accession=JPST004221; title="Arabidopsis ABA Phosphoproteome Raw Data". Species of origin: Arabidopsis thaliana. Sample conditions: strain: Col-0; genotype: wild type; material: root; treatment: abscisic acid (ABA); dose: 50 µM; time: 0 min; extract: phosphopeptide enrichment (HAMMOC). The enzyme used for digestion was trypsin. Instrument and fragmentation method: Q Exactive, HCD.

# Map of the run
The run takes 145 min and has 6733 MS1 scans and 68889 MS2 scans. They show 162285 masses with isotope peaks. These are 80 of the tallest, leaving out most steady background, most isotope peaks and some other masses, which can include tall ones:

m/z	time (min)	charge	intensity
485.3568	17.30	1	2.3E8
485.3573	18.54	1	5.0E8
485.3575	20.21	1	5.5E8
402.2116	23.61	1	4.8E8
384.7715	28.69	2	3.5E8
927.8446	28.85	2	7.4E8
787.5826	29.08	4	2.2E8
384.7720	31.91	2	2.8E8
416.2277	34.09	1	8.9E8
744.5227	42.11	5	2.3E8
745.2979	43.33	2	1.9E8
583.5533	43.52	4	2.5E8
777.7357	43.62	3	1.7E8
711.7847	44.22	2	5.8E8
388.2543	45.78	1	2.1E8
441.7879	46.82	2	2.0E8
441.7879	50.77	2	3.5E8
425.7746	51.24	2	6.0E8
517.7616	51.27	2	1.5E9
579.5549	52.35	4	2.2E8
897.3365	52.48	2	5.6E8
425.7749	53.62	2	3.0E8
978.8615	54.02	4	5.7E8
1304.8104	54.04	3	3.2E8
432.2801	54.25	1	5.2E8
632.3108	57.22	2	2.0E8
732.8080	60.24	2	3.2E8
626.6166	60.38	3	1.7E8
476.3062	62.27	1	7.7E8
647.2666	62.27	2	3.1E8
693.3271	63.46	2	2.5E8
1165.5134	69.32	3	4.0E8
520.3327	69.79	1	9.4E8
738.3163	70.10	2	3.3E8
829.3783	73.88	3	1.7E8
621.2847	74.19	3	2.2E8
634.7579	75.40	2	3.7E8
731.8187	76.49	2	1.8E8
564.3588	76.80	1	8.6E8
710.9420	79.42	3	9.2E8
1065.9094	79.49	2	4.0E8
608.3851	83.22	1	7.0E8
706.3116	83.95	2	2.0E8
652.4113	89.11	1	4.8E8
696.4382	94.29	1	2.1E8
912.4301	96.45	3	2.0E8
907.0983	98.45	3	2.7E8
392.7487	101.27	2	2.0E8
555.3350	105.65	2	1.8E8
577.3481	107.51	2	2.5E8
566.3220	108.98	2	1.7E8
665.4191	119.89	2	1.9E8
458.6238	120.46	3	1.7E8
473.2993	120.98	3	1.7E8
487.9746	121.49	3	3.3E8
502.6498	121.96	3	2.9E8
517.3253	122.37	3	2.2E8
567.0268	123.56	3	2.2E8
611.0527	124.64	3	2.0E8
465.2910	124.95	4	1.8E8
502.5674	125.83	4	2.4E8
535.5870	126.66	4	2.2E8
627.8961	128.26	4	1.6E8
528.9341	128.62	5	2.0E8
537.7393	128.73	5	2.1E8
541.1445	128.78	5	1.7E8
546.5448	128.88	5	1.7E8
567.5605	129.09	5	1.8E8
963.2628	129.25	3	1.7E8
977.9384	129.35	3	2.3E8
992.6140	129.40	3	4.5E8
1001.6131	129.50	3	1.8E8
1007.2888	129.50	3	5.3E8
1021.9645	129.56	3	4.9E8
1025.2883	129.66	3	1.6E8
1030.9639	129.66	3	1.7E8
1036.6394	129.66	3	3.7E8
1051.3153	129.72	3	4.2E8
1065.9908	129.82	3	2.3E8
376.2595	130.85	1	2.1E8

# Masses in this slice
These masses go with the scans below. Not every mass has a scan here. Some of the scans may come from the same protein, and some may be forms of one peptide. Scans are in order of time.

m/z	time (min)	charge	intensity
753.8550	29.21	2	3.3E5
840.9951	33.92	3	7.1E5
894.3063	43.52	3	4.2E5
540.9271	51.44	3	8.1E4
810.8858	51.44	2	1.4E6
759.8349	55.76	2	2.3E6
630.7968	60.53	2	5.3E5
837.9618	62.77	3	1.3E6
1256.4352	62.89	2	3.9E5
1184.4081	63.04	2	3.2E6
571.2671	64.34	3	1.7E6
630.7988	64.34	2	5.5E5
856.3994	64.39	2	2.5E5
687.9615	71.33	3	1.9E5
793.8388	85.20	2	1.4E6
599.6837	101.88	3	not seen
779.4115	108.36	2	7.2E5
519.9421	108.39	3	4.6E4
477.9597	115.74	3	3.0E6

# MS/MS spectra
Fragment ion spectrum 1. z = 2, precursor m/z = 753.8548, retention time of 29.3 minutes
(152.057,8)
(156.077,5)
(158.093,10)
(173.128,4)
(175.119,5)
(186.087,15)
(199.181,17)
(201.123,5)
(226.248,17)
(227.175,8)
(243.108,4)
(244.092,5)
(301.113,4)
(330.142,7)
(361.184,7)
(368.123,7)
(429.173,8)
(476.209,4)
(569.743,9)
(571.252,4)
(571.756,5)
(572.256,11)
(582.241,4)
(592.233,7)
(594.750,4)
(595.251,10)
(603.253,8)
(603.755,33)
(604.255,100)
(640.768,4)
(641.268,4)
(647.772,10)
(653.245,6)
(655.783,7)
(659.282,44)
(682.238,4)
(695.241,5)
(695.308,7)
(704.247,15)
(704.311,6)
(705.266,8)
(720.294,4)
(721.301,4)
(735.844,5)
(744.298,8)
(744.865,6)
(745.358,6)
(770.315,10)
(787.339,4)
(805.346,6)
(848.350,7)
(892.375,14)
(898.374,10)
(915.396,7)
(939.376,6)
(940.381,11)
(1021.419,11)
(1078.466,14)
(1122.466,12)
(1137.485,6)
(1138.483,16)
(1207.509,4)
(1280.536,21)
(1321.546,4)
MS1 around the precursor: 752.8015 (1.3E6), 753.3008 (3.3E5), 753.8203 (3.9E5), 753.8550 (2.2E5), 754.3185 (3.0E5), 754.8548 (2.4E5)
Identified fragments:
m/z 175.12: y1
m/z 361.18: y3
m/z 476.21: y4
m/z 805.35: y7
m/z 892.38: y8
m/z 1021.42: y9
m/z 1122.47: y10
m/z 1280.54: y12
m/z 640.77: y12²⁺
m/z 227.18: b2
m/z 158.09: y1-NH3
m/z 787.34: y7-H2O
m/z 603.25: y11-H2O²⁺
m/z 199.18: a2
m/z 330.14: int. TNN
m/z 641.27: y12²⁺+i
Putative IDs:
#1 LLGTTESTNNN(+0.98)GER: 0.95
Source protein: ZFYVE26-like TPR repeats domain-containing protein (C24_LOCUS8816, A0A5S9X165)

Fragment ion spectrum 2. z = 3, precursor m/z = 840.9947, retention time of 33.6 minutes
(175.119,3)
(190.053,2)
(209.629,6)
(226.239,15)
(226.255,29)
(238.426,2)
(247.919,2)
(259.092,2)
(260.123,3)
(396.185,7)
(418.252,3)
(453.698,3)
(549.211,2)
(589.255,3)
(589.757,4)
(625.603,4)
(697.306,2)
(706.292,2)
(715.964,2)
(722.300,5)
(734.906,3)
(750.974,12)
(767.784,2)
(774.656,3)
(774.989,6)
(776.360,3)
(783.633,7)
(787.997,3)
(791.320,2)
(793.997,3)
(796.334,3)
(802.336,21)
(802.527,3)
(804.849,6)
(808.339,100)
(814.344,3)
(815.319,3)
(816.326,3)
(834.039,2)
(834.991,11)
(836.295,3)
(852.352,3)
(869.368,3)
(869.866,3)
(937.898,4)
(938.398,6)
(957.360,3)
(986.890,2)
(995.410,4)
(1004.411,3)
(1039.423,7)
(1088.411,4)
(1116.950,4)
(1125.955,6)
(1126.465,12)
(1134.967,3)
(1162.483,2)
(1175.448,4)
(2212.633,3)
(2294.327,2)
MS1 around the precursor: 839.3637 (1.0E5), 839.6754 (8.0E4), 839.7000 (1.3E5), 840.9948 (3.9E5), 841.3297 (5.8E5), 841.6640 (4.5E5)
Identified fragments:
m/z 175.12: y1
m/z 418.25: y3
m/z 209.63: y3²⁺
m/z 396.19: y6²⁺
m/z 453.70: y7²⁺
m/z 589.26: y10²⁺
m/z 986.89: y16²⁺
m/z 783.63: y20³⁺
m/z 260.12: b3
m/z 549.21: b6
m/z 815.32: b8
m/z 697.31: y12-H3PO4²⁺
m/z 804.85: y14-H3PO4²⁺
m/z 869.37: y15-H3PO4²⁺
m/z 937.90: y16-H3PO4²⁺
m/z 995.41: y17-H3PO4²⁺
m/z 1125.96: y20-H3PO4²⁺
m/z 808.34: precursor-H3PO4³⁺
m/z 834.99: precursor-H2O³⁺
m/z 259.09: int. EE
m/z 816.33: b8+i
m/z 869.87: y15-H3PO4²⁺+i
m/z 938.40: y16-H3PO4²⁺+i
m/z 1126.47: y20-H3PO4²⁺+i
Putative IDs:
#1 TASSSDHESQFS(+79.97)AAEDEEDSRR: 0.80
#2 TASSSDHES(+79.97)QFSAAEDEEDSRR: 0.15
Source protein: Protein ENHANCED DISEASE RESISTANCE 2 (EDR2, F4JSE7)

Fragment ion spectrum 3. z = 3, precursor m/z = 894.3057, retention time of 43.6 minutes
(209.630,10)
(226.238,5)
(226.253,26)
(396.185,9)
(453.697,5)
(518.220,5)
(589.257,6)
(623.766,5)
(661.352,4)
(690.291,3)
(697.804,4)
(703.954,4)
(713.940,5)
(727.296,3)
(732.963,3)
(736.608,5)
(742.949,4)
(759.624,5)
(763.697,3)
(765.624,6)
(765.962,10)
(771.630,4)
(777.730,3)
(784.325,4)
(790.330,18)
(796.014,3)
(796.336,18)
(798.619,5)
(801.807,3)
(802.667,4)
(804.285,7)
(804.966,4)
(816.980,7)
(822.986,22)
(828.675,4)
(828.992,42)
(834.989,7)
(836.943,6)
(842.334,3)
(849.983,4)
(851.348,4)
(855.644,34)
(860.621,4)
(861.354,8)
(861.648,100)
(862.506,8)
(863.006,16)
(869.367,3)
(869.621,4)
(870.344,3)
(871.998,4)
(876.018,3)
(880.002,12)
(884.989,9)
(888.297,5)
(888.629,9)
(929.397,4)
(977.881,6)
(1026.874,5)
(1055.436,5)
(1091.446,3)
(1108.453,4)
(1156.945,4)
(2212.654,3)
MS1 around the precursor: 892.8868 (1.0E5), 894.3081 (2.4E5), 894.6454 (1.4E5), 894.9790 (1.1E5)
Identified fragments:
m/z 209.63: y3²⁺
m/z 396.19: y6²⁺
m/z 453.70: y7²⁺
m/z 518.22: y8²⁺
m/z 589.26: y10²⁺
m/z 1026.87: y16²⁺
m/z 623.77: y11-H3PO4²⁺
m/z 801.81: y13-NH3²⁺
m/z 977.88: y16-H3PO4²⁺
m/z 861.65: precursor-H3PO4³⁺
m/z 888.30: precursor-H2O³⁺
m/z 888.63: precursor-NH3³⁺
Putative IDs:
#1 T(+79.97)ASSSDHES(+79.97)QFS(+79.97)AAEDEEDSRR: 0.30
#2 TAS(+79.97)SSDHES(+79.97)QFS(+79.97)AAEDEEDSRR: 0.15
#3 TASS(+79.97)SDHES(+79.97)QFS(+79.97)AAEDEEDSRR: 0.15
#4 TASSS(+79.97)DHES(+79.97)QFS(+79.97)AAEDEEDSRR: 0.10
#5 anything else: 0.30
Source protein: Protein ENHANCED DISEASE RESISTANCE 2 (EDR2, F4JSE7), if the peptide is right

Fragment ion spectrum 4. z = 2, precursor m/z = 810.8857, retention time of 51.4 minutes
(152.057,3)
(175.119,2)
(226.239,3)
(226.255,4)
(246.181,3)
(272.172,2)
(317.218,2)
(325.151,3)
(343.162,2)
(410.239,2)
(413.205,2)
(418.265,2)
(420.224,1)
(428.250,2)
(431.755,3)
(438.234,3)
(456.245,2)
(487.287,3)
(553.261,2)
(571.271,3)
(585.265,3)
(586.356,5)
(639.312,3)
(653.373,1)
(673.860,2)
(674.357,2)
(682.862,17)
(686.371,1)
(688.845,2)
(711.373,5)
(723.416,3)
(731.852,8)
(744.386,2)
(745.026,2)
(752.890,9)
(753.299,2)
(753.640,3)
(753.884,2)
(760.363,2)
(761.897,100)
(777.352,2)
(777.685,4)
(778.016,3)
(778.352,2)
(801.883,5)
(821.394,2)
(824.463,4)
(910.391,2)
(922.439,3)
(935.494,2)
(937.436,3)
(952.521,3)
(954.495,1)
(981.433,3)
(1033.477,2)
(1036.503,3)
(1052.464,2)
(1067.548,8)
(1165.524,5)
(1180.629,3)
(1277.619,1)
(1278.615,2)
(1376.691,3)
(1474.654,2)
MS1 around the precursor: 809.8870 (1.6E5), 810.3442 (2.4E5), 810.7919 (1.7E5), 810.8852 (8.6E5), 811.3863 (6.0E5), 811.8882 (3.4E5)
Identified fragments:
m/z 246.18: y2
m/z 317.22: y3
m/z 418.27: y4
m/z 585.27: y5
m/z 821.39: y7
m/z 922.44: y8
m/z 1165.52: y10
m/z 1278.62: y11
m/z 731.85: y13²⁺
m/z 760.36: y14²⁺
m/z 343.16: b4
m/z 456.25: b5
m/z 571.27: b6
m/z 937.44: b9
m/z 1036.50: b10
m/z 1474.65: b14
m/z 487.29: y5-H3PO4
m/z 586.36: y6-H3PO4
m/z 723.42: y7-H3PO4
m/z 824.46: y8-H3PO4
m/z 952.52: y9-H3PO4
m/z 1033.48: y9-NH3
m/z 1067.55: y10-H3PO4
m/z 1180.63: y11-H3PO4
m/z 682.86: y13-H3PO4²⁺
m/z 711.37: y14-H3PO4²⁺
m/z 325.15: b4-H2O
m/z 438.23: b5-H2O
m/z 553.26: b6-H2O
m/z 1277.62: b13-H3PO4
m/z 639.31: b13-H3PO4²⁺
m/z 1376.69: b14-H3PO4
m/z 688.85: b14-H3PO4²⁺
m/z 428.25: a5
m/z 761.90: precursor-H3PO4²⁺
m/z 801.88: precursor-H2O²⁺
m/z 413.21: int. PSLD
Putative IDs:
#1 TGPSLDQTHVS(+79.97)TAVK: 0.85
#2 TGPSLDQTHVST(+79.97)AVK: 0.15
Source protein: Receptor-like protein kinase THESEUS 1 (THE1, Q9LK35)

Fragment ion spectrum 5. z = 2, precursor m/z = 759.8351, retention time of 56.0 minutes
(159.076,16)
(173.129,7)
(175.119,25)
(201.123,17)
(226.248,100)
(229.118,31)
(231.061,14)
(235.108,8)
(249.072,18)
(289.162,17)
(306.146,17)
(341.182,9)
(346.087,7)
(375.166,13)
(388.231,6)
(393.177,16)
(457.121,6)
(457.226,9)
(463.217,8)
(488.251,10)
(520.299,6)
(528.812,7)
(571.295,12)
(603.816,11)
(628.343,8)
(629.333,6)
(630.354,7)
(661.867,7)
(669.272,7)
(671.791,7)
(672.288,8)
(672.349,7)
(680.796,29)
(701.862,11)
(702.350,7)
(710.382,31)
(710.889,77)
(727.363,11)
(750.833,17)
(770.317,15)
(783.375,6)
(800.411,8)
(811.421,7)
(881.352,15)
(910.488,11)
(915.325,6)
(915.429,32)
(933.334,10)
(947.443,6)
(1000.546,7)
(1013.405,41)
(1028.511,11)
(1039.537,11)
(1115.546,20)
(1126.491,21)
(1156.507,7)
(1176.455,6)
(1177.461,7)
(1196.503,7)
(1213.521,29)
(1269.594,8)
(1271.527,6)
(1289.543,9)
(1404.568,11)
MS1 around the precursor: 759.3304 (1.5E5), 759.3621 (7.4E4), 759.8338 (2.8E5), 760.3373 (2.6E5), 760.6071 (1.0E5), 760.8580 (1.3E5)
Identified fragments:
m/z 175.12: y1
m/z 289.16: y2
m/z 388.23: y3
m/z 669.27: y5
m/z 770.32: y6
m/z 1013.41: y8
m/z 1126.49: y9
m/z 1213.52: y10
m/z 680.80: y11²⁺
m/z 159.08: b2
m/z 306.15: b3
m/z 393.18: b4
m/z 571.30: y5-H3PO4
m/z 672.35: y6-H3PO4
m/z 881.35: y7-NH3
m/z 915.43: y8-H3PO4
m/z 1028.51: y9-H3PO4
m/z 1115.55: y10-H3PO4
m/z 1196.50: y10-NH3
m/z 671.79: y11-H2O²⁺
m/z 672.29: y11-NH3²⁺
m/z 375.17: b4-H2O
m/z 488.25: b5-H2O
m/z 750.83: precursor-H2O²⁺
m/z 173.13: int. SL-CO
m/z 201.12: int. SL
m/z 229.12: int. LD
m/z 235.11: int. FS
m/z 463.22: int. FSLD
Putative IDs:
#1 SAFSLDQTNS(+79.97)VNR: 0.99
Source protein: Protein ENHANCED DISEASE RESISTANCE 2 (EDR2, F4JSE7)

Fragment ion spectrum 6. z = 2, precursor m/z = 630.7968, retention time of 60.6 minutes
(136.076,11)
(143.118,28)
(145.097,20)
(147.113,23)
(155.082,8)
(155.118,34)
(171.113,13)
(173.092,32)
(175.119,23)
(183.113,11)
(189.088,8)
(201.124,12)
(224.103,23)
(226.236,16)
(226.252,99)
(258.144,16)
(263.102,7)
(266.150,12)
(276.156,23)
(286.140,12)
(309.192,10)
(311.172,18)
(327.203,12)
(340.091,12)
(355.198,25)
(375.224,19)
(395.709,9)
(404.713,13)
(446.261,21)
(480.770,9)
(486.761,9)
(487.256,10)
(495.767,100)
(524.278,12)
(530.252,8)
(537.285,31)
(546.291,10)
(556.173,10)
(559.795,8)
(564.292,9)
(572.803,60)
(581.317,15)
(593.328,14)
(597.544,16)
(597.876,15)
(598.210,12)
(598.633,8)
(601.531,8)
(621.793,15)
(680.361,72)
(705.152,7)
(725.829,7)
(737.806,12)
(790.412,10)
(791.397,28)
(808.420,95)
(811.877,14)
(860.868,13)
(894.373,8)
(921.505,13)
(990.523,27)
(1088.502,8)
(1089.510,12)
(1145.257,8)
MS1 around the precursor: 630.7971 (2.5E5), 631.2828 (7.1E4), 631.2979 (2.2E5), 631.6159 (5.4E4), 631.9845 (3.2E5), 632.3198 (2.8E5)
Identified fragments:
m/z 147.11: y1
m/z 276.16: y2
m/z 375.22: y3
m/z 446.26: y4
m/z 593.33: y5
m/z 680.36: y6
m/z 808.42: y7
m/z 404.71: y7²⁺
m/z 921.51: y8
m/z 1088.50: y9
m/z 173.09: b2
m/z 340.09: b3
m/z 258.14: y2-H2O
m/z 790.41: y7-H2O
m/z 791.40: y7-NH3
m/z 395.71: y7-H2O²⁺
m/z 990.52: y9-H3PO4
m/z 495.77: y9-H3PO4²⁺
m/z 546.29: y10-H3PO4²⁺
m/z 155.08: b2-H2O
m/z 355.20: b4-H3PO4
m/z 145.10: a2
m/z 621.79: precursor-H2O²⁺
m/z 143.12: int. AV-CO
m/z 171.11: int. AV
Putative IDs:
#1 ATS(+79.97)IQSFAVEK: 0.99
Source protein: hypothetical protein (AT9943_LOCUS19033, A0A7G2F853)

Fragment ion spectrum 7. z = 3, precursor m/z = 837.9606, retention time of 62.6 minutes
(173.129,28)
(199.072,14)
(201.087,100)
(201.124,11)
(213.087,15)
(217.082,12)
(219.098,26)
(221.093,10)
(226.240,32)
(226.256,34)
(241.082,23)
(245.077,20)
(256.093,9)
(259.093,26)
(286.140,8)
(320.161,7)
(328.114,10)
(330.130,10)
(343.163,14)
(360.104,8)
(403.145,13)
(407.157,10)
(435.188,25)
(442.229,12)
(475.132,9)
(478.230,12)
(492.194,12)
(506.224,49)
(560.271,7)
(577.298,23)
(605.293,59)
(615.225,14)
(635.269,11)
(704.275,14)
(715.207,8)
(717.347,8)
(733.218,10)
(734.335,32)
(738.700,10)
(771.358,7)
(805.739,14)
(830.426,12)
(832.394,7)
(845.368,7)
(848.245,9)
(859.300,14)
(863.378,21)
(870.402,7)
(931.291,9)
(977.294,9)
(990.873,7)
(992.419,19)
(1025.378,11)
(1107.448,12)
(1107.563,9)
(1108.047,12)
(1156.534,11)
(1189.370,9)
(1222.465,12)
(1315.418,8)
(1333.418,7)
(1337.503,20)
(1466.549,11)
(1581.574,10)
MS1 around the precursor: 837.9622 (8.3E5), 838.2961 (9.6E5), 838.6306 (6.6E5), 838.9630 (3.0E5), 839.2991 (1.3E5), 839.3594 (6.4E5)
Identified fragments:
m/z 219.10: y2
m/z 492.19: y5
m/z 931.29: y8
m/z 221.09: b2
m/z 320.16: b3
m/z 435.19: b4
m/z 506.22: b5
m/z 605.29: b6
m/z 734.34: b7
m/z 863.38: b8
m/z 992.42: b9
m/z 1107.45: b10
m/z 1222.47: b11
m/z 1337.50: b12
m/z 1466.55: b13
m/z 1581.57: b14
m/z 201.09: y2-H2O
m/z 330.13: y3-H2O
m/z 704.28: y7-H3PO4
m/z 845.37: b8-H2O
m/z 478.23: a5
m/z 577.30: a6
m/z 199.07: int. SE-H2O
m/z 217.08: int. SE
m/z 241.08: int. EE-H2O
m/z 245.08: int. ED
m/z 259.09: int. EE
m/z 286.14: int. VDA
m/z 343.16: int. GVDA
m/z 360.10: int. EDD
m/z 403.15: int. EGSE
m/z 475.13: int. EDDD
Putative IDs:
#1 YGVDAVEEEDDDEDET(+79.97)EGSEEA: 0.85
#2 YGVDAVEEEDDDEDETEGS(+79.97)EEA: 0.15
Source protein: Large ribosomal subunit protein uL4c (RPL4, O50061)

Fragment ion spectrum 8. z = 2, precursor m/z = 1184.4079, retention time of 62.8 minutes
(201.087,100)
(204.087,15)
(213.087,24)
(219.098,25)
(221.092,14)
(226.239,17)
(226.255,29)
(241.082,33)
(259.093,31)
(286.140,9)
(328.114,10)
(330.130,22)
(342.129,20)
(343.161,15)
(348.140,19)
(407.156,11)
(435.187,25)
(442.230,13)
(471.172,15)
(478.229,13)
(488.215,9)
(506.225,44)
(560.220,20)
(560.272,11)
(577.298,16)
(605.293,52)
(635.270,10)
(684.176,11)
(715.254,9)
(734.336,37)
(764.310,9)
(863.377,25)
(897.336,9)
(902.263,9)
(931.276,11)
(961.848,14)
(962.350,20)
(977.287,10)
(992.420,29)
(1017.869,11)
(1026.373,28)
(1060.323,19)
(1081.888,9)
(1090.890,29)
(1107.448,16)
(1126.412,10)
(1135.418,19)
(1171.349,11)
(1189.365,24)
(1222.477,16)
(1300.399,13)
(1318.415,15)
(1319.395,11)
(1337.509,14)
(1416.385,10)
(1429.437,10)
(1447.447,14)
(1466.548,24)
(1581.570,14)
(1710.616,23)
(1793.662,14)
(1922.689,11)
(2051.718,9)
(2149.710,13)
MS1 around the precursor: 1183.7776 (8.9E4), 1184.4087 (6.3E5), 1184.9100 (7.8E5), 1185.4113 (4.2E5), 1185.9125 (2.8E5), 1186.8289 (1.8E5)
Identified fragments:
m/z 219.10: y2
m/z 348.14: y3
m/z 902.26: y7
m/z 221.09: b2
m/z 435.19: b4
m/z 506.23: b5
m/z 605.29: b6
m/z 734.34: b7
m/z 863.38: b8
m/z 992.42: b9
m/z 1107.45: b10
m/z 1222.48: b11
m/z 1337.51: b12
m/z 1466.55: b13
m/z 1581.57: b14
m/z 1710.62: b15
m/z 2149.71: b18
m/z 201.09: y2-H2O
m/z 330.13: y3-H2O
m/z 560.22: y5-H3PO4
m/z 488.22: b5-H2O
m/z 1793.66: b16-H3PO4
m/z 1922.69: b17-H3PO4
m/z 2051.72: b18-H3PO4
m/z 478.23: a5
m/z 577.30: a6
m/z 1135.42: precursor-H3PO4²⁺
m/z 241.08: int. EE-H2O
m/z 259.09: int. EE
m/z 286.14: int. VDA
m/z 343.16: int. GVDA
Putative IDs:
#1 YGVDAVEEEDDDEDET(+79.97)EEEA: 0.99
Source protein: a variant or close relative of Large ribosomal subunit protein uL4c (RPL4, O50061)

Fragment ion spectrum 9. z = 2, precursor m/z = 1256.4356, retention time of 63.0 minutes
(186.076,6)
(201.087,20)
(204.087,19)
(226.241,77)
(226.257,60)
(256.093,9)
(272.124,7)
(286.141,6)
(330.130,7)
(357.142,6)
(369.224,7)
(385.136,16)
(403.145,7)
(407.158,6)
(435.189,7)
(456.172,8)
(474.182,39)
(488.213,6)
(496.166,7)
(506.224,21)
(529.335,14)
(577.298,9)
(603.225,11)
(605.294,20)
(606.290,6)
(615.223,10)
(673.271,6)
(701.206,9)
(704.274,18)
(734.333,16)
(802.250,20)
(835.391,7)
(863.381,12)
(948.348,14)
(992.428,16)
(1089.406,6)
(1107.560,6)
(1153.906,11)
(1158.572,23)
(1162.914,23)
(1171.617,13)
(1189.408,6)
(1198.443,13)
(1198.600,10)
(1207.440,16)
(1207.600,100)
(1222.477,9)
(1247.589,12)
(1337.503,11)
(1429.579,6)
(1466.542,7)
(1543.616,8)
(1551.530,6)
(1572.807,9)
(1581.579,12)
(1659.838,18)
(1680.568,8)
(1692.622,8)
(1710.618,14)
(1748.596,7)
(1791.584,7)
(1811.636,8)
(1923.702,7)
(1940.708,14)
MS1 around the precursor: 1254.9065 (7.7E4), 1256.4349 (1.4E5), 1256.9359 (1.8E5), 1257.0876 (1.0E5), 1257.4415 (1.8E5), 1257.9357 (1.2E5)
The same neutral mass as scan 7, at another charge and at about the same time. A modification may sit on another residue here, which would move the fragments between the two sites. The peaks in common include scan 7's b6, b7, b8, b9, b11, b12, b13 and b14.
Identified fragments:
m/z 701.21: y6
m/z 802.25: y7
m/z 435.19: b4
m/z 506.22: b5
m/z 605.29: b6
m/z 734.33: b7
m/z 863.38: b8
m/z 992.43: b9
m/z 1222.48: b11
m/z 1337.50: b12
m/z 1466.54: b13
m/z 1581.58: b14
m/z 1710.62: b15
m/z 1940.71: b17
m/z 201.09: y2-H2O
m/z 330.13: y3-H2O
m/z 474.18: y5-H3PO4
m/z 603.23: y6-H3PO4
m/z 704.27: y7-H3PO4
m/z 948.35: y9-H3PO4
m/z 1551.53: y14-H3PO4
m/z 1680.57: y15-H3PO4
m/z 488.21: b5-H2O
m/z 1692.62: b15-H2O
m/z 577.30: a6
m/z 1207.44: precursor-H3PO4²⁺
m/z 272.12: int. GVD
m/z 286.14: int. VDA
Putative IDs:
#1 YGVDAVEEEDDDEDETEGS(+79.97)EEA: 0.99
Source protein: Large ribosomal subunit protein uL4c (RPL4, O50061)

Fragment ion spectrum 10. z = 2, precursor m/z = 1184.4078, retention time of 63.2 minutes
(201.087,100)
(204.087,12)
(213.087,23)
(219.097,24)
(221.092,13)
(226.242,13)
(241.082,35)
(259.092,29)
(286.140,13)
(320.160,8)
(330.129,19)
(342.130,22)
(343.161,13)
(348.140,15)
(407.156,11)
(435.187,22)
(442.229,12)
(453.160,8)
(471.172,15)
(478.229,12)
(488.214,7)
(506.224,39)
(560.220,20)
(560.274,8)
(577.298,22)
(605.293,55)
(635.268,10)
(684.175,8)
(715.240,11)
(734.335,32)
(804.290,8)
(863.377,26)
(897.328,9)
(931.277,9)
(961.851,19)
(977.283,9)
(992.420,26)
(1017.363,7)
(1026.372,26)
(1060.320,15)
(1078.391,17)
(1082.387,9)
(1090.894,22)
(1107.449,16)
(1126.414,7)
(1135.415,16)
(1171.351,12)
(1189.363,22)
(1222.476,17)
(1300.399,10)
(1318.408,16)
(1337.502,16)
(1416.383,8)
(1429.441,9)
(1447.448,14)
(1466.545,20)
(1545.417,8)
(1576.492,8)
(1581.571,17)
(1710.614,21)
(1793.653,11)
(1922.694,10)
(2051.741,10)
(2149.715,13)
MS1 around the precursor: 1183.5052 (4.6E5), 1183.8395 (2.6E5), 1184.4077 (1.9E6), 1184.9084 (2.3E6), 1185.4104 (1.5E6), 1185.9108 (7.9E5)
The same precursor as scan 8 and at about the same time. Shared peaks include scan 8's b11, b12, b13, b14, b15, b18, y2 and y3.
Identified fragments:
m/z 219.10: y2
m/z 348.14: y3
m/z 221.09: b2
m/z 320.16: b3
m/z 435.19: b4
m/z 506.22: b5
m/z 605.29: b6
m/z 734.34: b7
m/z 863.38: b8
m/z 992.42: b9
m/z 1107.45: b10
m/z 1222.48: b11
m/z 1337.50: b12
m/z 1466.55: b13
m/z 1581.57: b14
m/z 1710.61: b15
m/z 2149.72: b18
m/z 201.09: y2-H2O
m/z 330.13: y3-H2O
m/z 560.22: y5-H3PO4
m/z 804.29: y7-H3PO4
m/z 488.21: b5-H2O
m/z 1793.65: b16-H3PO4
m/z 1922.69: b17-H3PO4
m/z 2051.74: b18-H3PO4
m/z 478.23: a5
m/z 577.30: a6
m/z 1135.42: precursor-H3PO4²⁺
m/z 241.08: int. EE-H2O
m/z 259.09: int. EE
m/z 286.14: int. VDA
m/z 343.16: int. GVDA
Putative IDs:
#1 YGVDAVEEEDDDEDET(+79.97)EEEA: 0.99
Source protein: a variant or close relative of Large ribosomal subunit protein uL4c (RPL4, O50061)

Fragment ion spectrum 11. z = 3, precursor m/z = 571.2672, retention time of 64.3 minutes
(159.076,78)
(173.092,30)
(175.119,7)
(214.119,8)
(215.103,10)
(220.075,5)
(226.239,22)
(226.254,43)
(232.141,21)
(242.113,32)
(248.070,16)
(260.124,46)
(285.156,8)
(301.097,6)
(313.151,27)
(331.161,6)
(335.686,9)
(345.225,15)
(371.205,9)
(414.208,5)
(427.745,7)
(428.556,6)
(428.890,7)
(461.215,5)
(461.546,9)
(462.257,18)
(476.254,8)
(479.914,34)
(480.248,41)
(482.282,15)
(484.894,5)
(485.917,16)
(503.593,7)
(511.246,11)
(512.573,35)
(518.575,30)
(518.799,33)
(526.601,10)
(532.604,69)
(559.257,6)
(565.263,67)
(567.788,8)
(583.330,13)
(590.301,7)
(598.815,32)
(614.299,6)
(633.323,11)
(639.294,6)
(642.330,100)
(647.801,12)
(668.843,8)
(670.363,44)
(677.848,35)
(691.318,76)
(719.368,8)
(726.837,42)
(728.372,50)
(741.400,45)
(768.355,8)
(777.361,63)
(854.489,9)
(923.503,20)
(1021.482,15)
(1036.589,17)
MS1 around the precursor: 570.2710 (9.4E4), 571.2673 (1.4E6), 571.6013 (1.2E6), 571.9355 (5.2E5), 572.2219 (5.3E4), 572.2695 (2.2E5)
Identified fragments:
m/z 175.12: y1
m/z 232.14: y2
m/z 345.23: y3
m/z 482.28: y4
m/z 583.33: y5
m/z 670.36: y6
m/z 335.69: y6²⁺
m/z 741.40: y7
m/z 371.21: y7²⁺
m/z 854.49: y8
m/z 427.75: y8²⁺
m/z 1021.48: y9
m/z 511.25: y9²⁺
m/z 567.79: y10²⁺
m/z 647.80: y11²⁺
m/z 726.84: y13²⁺
m/z 484.89: y13³⁺
m/z 777.36: y14²⁺
m/z 518.58: y14³⁺
m/z 159.08: b2
m/z 260.12: b3
m/z 331.16: b4
m/z 923.50: y9-H3PO4
m/z 462.26: y9-H3PO4²⁺
m/z 1036.59: y10-H3PO4
m/z 518.80: y10-H3PO4²⁺
m/z 598.82: y11-H3PO4²⁺
m/z 639.29: y11-NH3²⁺
m/z 642.33: y12-H3PO4²⁺
m/z 677.85: y13-H3PO4²⁺
m/z 728.37: y14-H3PO4²⁺
m/z 768.36: y14-H2O²⁺
m/z 242.11: b3-H2O
m/z 313.15: b4-H2O
m/z 565.26: precursor-H2O³⁺
m/z 173.09: int. AT
m/z 220.08: int. SC(+57.02)-CO
m/z 248.07: int. SC(+57.02)
Putative IDs:
#1 SATASC(+57.02)IS(+79.97)LASTHLGR: 0.99
Source protein: Receptor-like protein kinase THESEUS 1 (THE1, Q9LK35)

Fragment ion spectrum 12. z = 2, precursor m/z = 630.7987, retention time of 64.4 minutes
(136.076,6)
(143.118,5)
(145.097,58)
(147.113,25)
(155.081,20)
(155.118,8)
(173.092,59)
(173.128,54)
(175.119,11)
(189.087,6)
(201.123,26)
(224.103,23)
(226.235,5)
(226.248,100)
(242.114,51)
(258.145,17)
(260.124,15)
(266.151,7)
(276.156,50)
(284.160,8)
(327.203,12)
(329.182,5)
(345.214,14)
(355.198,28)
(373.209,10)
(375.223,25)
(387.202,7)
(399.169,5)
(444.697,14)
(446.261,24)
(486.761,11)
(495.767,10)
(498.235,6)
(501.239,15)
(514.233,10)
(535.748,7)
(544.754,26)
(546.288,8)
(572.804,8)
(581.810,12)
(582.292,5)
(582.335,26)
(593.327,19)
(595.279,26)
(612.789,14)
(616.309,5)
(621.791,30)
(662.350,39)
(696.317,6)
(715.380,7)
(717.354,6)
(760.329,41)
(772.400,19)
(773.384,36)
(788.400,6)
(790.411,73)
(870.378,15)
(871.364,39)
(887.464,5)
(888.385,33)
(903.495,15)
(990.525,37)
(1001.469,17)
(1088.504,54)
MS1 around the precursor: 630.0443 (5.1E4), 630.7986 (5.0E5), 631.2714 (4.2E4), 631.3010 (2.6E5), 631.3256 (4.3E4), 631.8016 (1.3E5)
The same precursor as scan 6, but 4 min later. A modification may sit on another residue here, which would move the fragments between the two sites. The peaks in common include scan 6's b2, y1, y2, y3, y4, y5 and y9.
Identified fragments:
m/z 147.11: y1
m/z 276.16: y2
m/z 375.22: y3
m/z 446.26: y4
m/z 593.33: y5
m/z 760.33: y6
m/z 888.39: y7
m/z 444.70: y7²⁺
m/z 1001.47: y8
m/z 501.24: y8²⁺
m/z 1088.50: y9
m/z 544.75: y9²⁺
m/z 595.28: y10²⁺
m/z 173.09: b2
m/z 260.12: b3
m/z 373.21: b4
m/z 258.15: y2-H2O
m/z 662.35: y6-H3PO4
m/z 790.41: y7-H3PO4
m/z 870.38: y7-H2O
m/z 871.36: y7-NH3
m/z 903.50: y8-H3PO4
m/z 990.53: y9-H3PO4
m/z 495.77: y9-H3PO4²⁺
m/z 535.75: y9-H2O²⁺
m/z 546.29: y10-H3PO4²⁺
m/z 155.08: b2-H2O
m/z 242.11: b3-H2O
m/z 355.20: b4-H2O
m/z 717.35: b7-H3PO4
m/z 788.40: b8-H3PO4
m/z 887.46: b9-H3PO4
m/z 145.10: a2
m/z 345.21: a4
m/z 581.81: precursor-H3PO4²⁺
m/z 621.79: precursor-H2O²⁺
m/z 173.13: int. SI-CO
m/z 189.09: int. TS
m/z 201.12: int. SI
m/z 329.18: int. SIQ
Putative IDs:
#1 ATSIQS(+79.97)FAVEK: 0.99
Source protein: hypothetical protein (AT9943_LOCUS19033, A0A7G2F853)

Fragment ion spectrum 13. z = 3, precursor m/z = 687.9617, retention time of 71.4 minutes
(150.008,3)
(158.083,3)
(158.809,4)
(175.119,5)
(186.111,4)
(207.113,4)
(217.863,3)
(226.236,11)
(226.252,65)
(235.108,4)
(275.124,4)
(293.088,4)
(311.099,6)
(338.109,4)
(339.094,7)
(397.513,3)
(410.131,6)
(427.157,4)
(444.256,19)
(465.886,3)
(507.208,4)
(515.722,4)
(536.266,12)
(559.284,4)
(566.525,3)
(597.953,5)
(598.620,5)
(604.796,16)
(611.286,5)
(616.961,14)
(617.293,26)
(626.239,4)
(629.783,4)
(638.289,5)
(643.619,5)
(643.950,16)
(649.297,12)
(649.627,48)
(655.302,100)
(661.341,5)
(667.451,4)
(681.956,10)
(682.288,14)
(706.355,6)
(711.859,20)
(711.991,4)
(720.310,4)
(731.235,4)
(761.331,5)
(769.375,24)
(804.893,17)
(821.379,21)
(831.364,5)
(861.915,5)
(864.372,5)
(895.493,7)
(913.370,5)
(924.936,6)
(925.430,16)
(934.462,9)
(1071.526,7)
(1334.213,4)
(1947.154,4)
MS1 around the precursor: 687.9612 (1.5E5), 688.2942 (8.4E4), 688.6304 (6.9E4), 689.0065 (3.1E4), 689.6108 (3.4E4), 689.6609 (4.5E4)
Identified fragments:
m/z 175.12: y1
m/z 444.26: y4
m/z 559.28: y5
m/z 706.36: y6
m/z 821.38: y7
m/z 934.46: y8
m/z 1071.53: y9
m/z 536.27: y9²⁺
m/z 604.80: y10²⁺
m/z 661.34: y11²⁺
m/z 711.86: y12²⁺
m/z 769.38: y13²⁺
m/z 804.89: y14²⁺
m/z 861.92: y15²⁺
m/z 924.94: y17-H3PO4²⁺
m/z 427.16: b5-H3PO4
m/z 515.72: b10-H3PO4²⁺
m/z 629.78: b12-H3PO4²⁺
m/z 655.30: precursor-H3PO4³⁺
m/z 681.96: precursor-H2O³⁺
m/z 682.29: precursor-NH3³⁺
m/z 275.12: int. HH
Putative IDs:
#1 N(+0.98)GS(+79.97)NADTLHHLDFDAPTR: 0.90
Source protein: Nuclear pore complex protein NUP107 (NUP107, Q8L748)

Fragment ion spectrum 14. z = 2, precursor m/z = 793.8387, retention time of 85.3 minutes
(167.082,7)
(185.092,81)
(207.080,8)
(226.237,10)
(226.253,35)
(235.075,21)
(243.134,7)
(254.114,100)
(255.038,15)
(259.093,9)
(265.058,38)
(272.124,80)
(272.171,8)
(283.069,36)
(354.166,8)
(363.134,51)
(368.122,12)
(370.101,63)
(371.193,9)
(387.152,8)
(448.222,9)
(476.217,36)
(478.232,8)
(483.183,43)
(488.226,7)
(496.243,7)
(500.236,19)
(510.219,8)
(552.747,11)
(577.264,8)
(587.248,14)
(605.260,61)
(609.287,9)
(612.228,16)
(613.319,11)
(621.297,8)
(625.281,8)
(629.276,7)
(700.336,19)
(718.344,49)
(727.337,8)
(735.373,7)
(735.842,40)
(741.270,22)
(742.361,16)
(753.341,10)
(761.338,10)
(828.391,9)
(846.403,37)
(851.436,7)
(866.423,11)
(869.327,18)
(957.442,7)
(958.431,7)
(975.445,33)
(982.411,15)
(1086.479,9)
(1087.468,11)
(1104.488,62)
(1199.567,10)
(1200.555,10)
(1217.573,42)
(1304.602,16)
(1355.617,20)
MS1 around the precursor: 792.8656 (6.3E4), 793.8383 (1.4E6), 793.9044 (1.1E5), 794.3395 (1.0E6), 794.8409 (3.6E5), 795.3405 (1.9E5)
Identified fragments:
m/z 283.07: y2
m/z 370.10: y3
m/z 483.18: y4
m/z 612.23: y5
m/z 741.27: y6
m/z 869.33: y7
m/z 982.41: y8
m/z 235.08: b2
m/z 363.13: b3
m/z 476.22: b4
m/z 605.26: b5
m/z 718.34: b6
m/z 846.40: b7
m/z 975.45: b8
m/z 1104.49: b9
m/z 1217.57: b10
m/z 1304.60: b11
m/z 185.09: y2-H3PO4
m/z 265.06: y2-H2O
m/z 272.12: y3-H3PO4
m/z 587.25: b5-H2O
m/z 700.34: b6-H2O
m/z 828.39: b7-H2O
m/z 957.44: b8-H2O
m/z 1086.48: b9-H2O
m/z 1087.47: b9-NH3
m/z 1199.57: b10-H2O
m/z 1200.56: b10-NH3
m/z 207.08: a2
m/z 448.22: a4
m/z 577.26: a5
m/z 243.13: int. LE
m/z 255.04: int. SS(+79.97)
m/z 259.09: int. EE
m/z 368.12: int. LSS(+79.97)
m/z 371.19: int. QLE
m/z 387.15: int. QEE
m/z 500.24: int. ELQE
Putative IDs:
#1 M(+15.99)SQLELQEELSS(+79.97)P: 0.99
Source protein: Nuclear pore complex protein NUP107 (NUP107, Q8L748)

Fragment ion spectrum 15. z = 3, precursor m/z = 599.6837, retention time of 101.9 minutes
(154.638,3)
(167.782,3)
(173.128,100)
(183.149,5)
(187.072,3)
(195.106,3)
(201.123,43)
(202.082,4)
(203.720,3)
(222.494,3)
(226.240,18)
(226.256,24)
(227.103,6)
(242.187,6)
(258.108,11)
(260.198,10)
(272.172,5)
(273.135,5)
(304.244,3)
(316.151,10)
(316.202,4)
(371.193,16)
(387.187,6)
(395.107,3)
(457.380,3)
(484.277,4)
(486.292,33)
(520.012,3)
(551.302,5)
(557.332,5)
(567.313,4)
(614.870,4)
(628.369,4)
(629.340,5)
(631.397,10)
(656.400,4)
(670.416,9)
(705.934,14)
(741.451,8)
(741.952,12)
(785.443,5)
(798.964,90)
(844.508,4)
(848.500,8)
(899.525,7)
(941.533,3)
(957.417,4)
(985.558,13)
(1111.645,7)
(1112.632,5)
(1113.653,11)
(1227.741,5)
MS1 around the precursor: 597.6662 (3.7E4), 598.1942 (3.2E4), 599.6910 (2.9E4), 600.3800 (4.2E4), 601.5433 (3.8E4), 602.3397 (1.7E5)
Identified fragments:
m/z 260.20: y2
m/z 486.29: y4
m/z 656.40: y6
m/z 785.44: y7
m/z 985.56: y9
m/z 1113.65: y10
m/z 557.33: y10²⁺
m/z 670.42: y12²⁺
m/z 705.93: y13²⁺
m/z 741.45: y14²⁺
m/z 798.96: y15²⁺
m/z 848.50: y16²⁺
m/z 201.12: b2
m/z 316.15: b3
m/z 387.19: b4
m/z 899.53: b9
m/z 242.19: y2-H2O
m/z 484.28: y9-H2O²⁺
m/z 173.13: a2
m/z 187.07: int. DA
m/z 227.10: int. PE
m/z 258.11: int. DAA
m/z 371.19: int. DAAL
m/z 741.95: y14²⁺+i
Putative IDs:
#1 TVDAALIKSIEAVPELK: 0.99
Source protein: Large ribosomal subunit protein eL6z (RPL6A, Q9FZ76)

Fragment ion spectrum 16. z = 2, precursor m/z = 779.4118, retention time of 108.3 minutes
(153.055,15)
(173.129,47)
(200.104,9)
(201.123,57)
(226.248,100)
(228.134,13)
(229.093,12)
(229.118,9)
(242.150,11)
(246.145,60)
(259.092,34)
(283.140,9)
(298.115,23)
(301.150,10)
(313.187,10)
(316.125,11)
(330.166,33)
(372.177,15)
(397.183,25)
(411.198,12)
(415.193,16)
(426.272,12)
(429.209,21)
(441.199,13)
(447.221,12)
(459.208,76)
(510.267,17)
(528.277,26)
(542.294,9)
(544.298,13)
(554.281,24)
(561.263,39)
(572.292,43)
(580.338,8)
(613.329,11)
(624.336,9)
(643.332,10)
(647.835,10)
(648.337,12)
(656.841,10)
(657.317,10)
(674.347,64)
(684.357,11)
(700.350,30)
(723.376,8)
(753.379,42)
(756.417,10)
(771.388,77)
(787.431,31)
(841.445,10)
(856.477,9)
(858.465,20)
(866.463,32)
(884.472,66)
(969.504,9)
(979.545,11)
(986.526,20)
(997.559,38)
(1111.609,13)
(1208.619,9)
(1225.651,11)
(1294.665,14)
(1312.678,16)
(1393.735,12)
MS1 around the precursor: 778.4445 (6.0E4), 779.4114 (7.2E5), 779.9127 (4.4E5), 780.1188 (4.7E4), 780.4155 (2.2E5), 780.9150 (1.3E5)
Identified fragments:
m/z 246.15: y2
m/z 447.22: y4
m/z 561.26: y5
m/z 674.35: y6
m/z 787.43: y7
m/z 858.47: y8
m/z 986.53: y9
m/z 201.12: b2
m/z 330.17: b3
m/z 459.21: b4
m/z 572.29: b5
m/z 700.35: b6
m/z 771.39: b7
m/z 884.47: b8
m/z 997.56: b9
m/z 1111.61: b10
m/z 1225.65: b11
m/z 1312.68: b12
m/z 228.13: y2-H2O
m/z 229.12: y2-NH3
m/z 429.21: y4-H2O
m/z 657.32: y6-NH3
m/z 841.45: y8-NH3
m/z 969.50: y9-NH3
m/z 441.20: b4-H2O
m/z 554.28: b5-H2O
m/z 753.38: b7-H2O
m/z 866.46: b8-H2O
m/z 979.55: b9-H2O
m/z 1208.62: b11-NH3
m/z 1294.67: b12-H2O
m/z 1393.74: b13-H2O
m/z 173.13: a2
m/z 544.30: a5
m/z 856.48: a8
m/z 200.10: int. QA
m/z 229.09: int. NN
m/z 242.15: int. IQ
m/z 259.09: int. EE
m/z 283.14: int. NSV-H2O
m/z 298.12: int. NNS-H2O
m/z 301.15: int. NSV
m/z 313.19: int. IQA
m/z 316.13: int. NNS
m/z 372.18: int. LEE
m/z 415.19: int. NNSV
m/z 426.27: int. IQAL
Putative IDs:
#1 SLEEIQALLNNSVQ: 0.99
Source protein: Sugar transporter ERD6 (ERD6, O04036)

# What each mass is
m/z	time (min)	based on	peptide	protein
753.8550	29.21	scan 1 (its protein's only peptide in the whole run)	LLGTTESTNNN(+0.98)GER	ZFYVE26-like TPR repeats domain-containing protein (A0A5S9X165) (rests on one peptide)
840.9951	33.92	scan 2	TASSSDHESQFS(+79.97)AAEDEEDSRR (site uncertain)	EDR2
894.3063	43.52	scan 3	T(+79.97)ASSSDHES(+79.97)QFS(+79.97)AAEDEEDSRR (only a guess)	EDR2, if the peptide is right
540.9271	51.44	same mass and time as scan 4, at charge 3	TGPSLDQTHVS(+79.97)TAVK (site uncertain)	THE1
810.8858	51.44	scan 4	TGPSLDQTHVS(+79.97)TAVK (site uncertain)	THE1
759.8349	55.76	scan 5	SAFSLDQTNS(+79.97)VNR	EDR2
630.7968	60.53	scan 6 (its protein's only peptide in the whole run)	ATS(+79.97)IQSFAVEK	hypothetical protein (A0A7G2F853) (rests on one peptide)
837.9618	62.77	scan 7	YGVDAVEEEDDDEDET(+79.97)EGSEEA (site uncertain)	RPL4
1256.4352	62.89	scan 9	YGVDAVEEEDDDEDETEGS(+79.97)EEA	RPL4
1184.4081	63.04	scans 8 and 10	YGVDAVEEEDDDEDET(+79.97)EEEA	a variant or close relative of RPL4
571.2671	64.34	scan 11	SATASC(+57.02)IS(+79.97)LASTHLGR	THE1
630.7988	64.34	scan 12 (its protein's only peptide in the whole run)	ATSIQS(+79.97)FAVEK	hypothetical protein (A0A7G2F853) (rests on one peptide)
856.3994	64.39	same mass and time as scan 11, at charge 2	SATASC(+57.02)IS(+79.97)LASTHLGR	THE1
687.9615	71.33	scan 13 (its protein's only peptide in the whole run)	N(+0.98)GS(+79.97)NADTLHHLDFDAPTR	NUP107 (rests on one peptide)
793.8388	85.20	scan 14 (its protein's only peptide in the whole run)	M(+15.99)SQLELQEELSS(+79.97)P	NUP107 (rests on one peptide)
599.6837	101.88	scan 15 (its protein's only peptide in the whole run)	TVDAALIKSIEAVPELK	RPL6A (rests on one peptide)
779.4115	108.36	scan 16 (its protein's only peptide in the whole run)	SLEEIQALLNNSVQ	ERD6 (rests on one peptide)
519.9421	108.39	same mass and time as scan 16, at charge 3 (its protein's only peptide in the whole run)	SLEEIQALLNNSVQ	ERD6 (rests on one peptide)
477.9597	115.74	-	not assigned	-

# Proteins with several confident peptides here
- Scans 2 and 5: 2 peptides of Protein ENHANCED DISEASE RESISTANCE 2 (EDR2, F4JSE7). These scans cover residues 137-158 and 425-437 of its 718 residues. Scan 3 may belong here too.
- Scans 4 and 11: 2 peptides of Receptor-like protein kinase THESEUS 1 (THE1, Q9LK35). These scans cover residues 481-496 and 658-672 of its 855 residues.
- Scans 7, 8, 9 and 10: 2 peptides of Large ribosomal subunit protein uL4c (RPL4, O50061) or of its close relatives.
- Scans 13 and 14: 2 peptides of Nuclear pore complex protein NUP107 (NUP107, Q8L748). These scans cover residues 286-303 and 1089-1101 of its 1101 residues.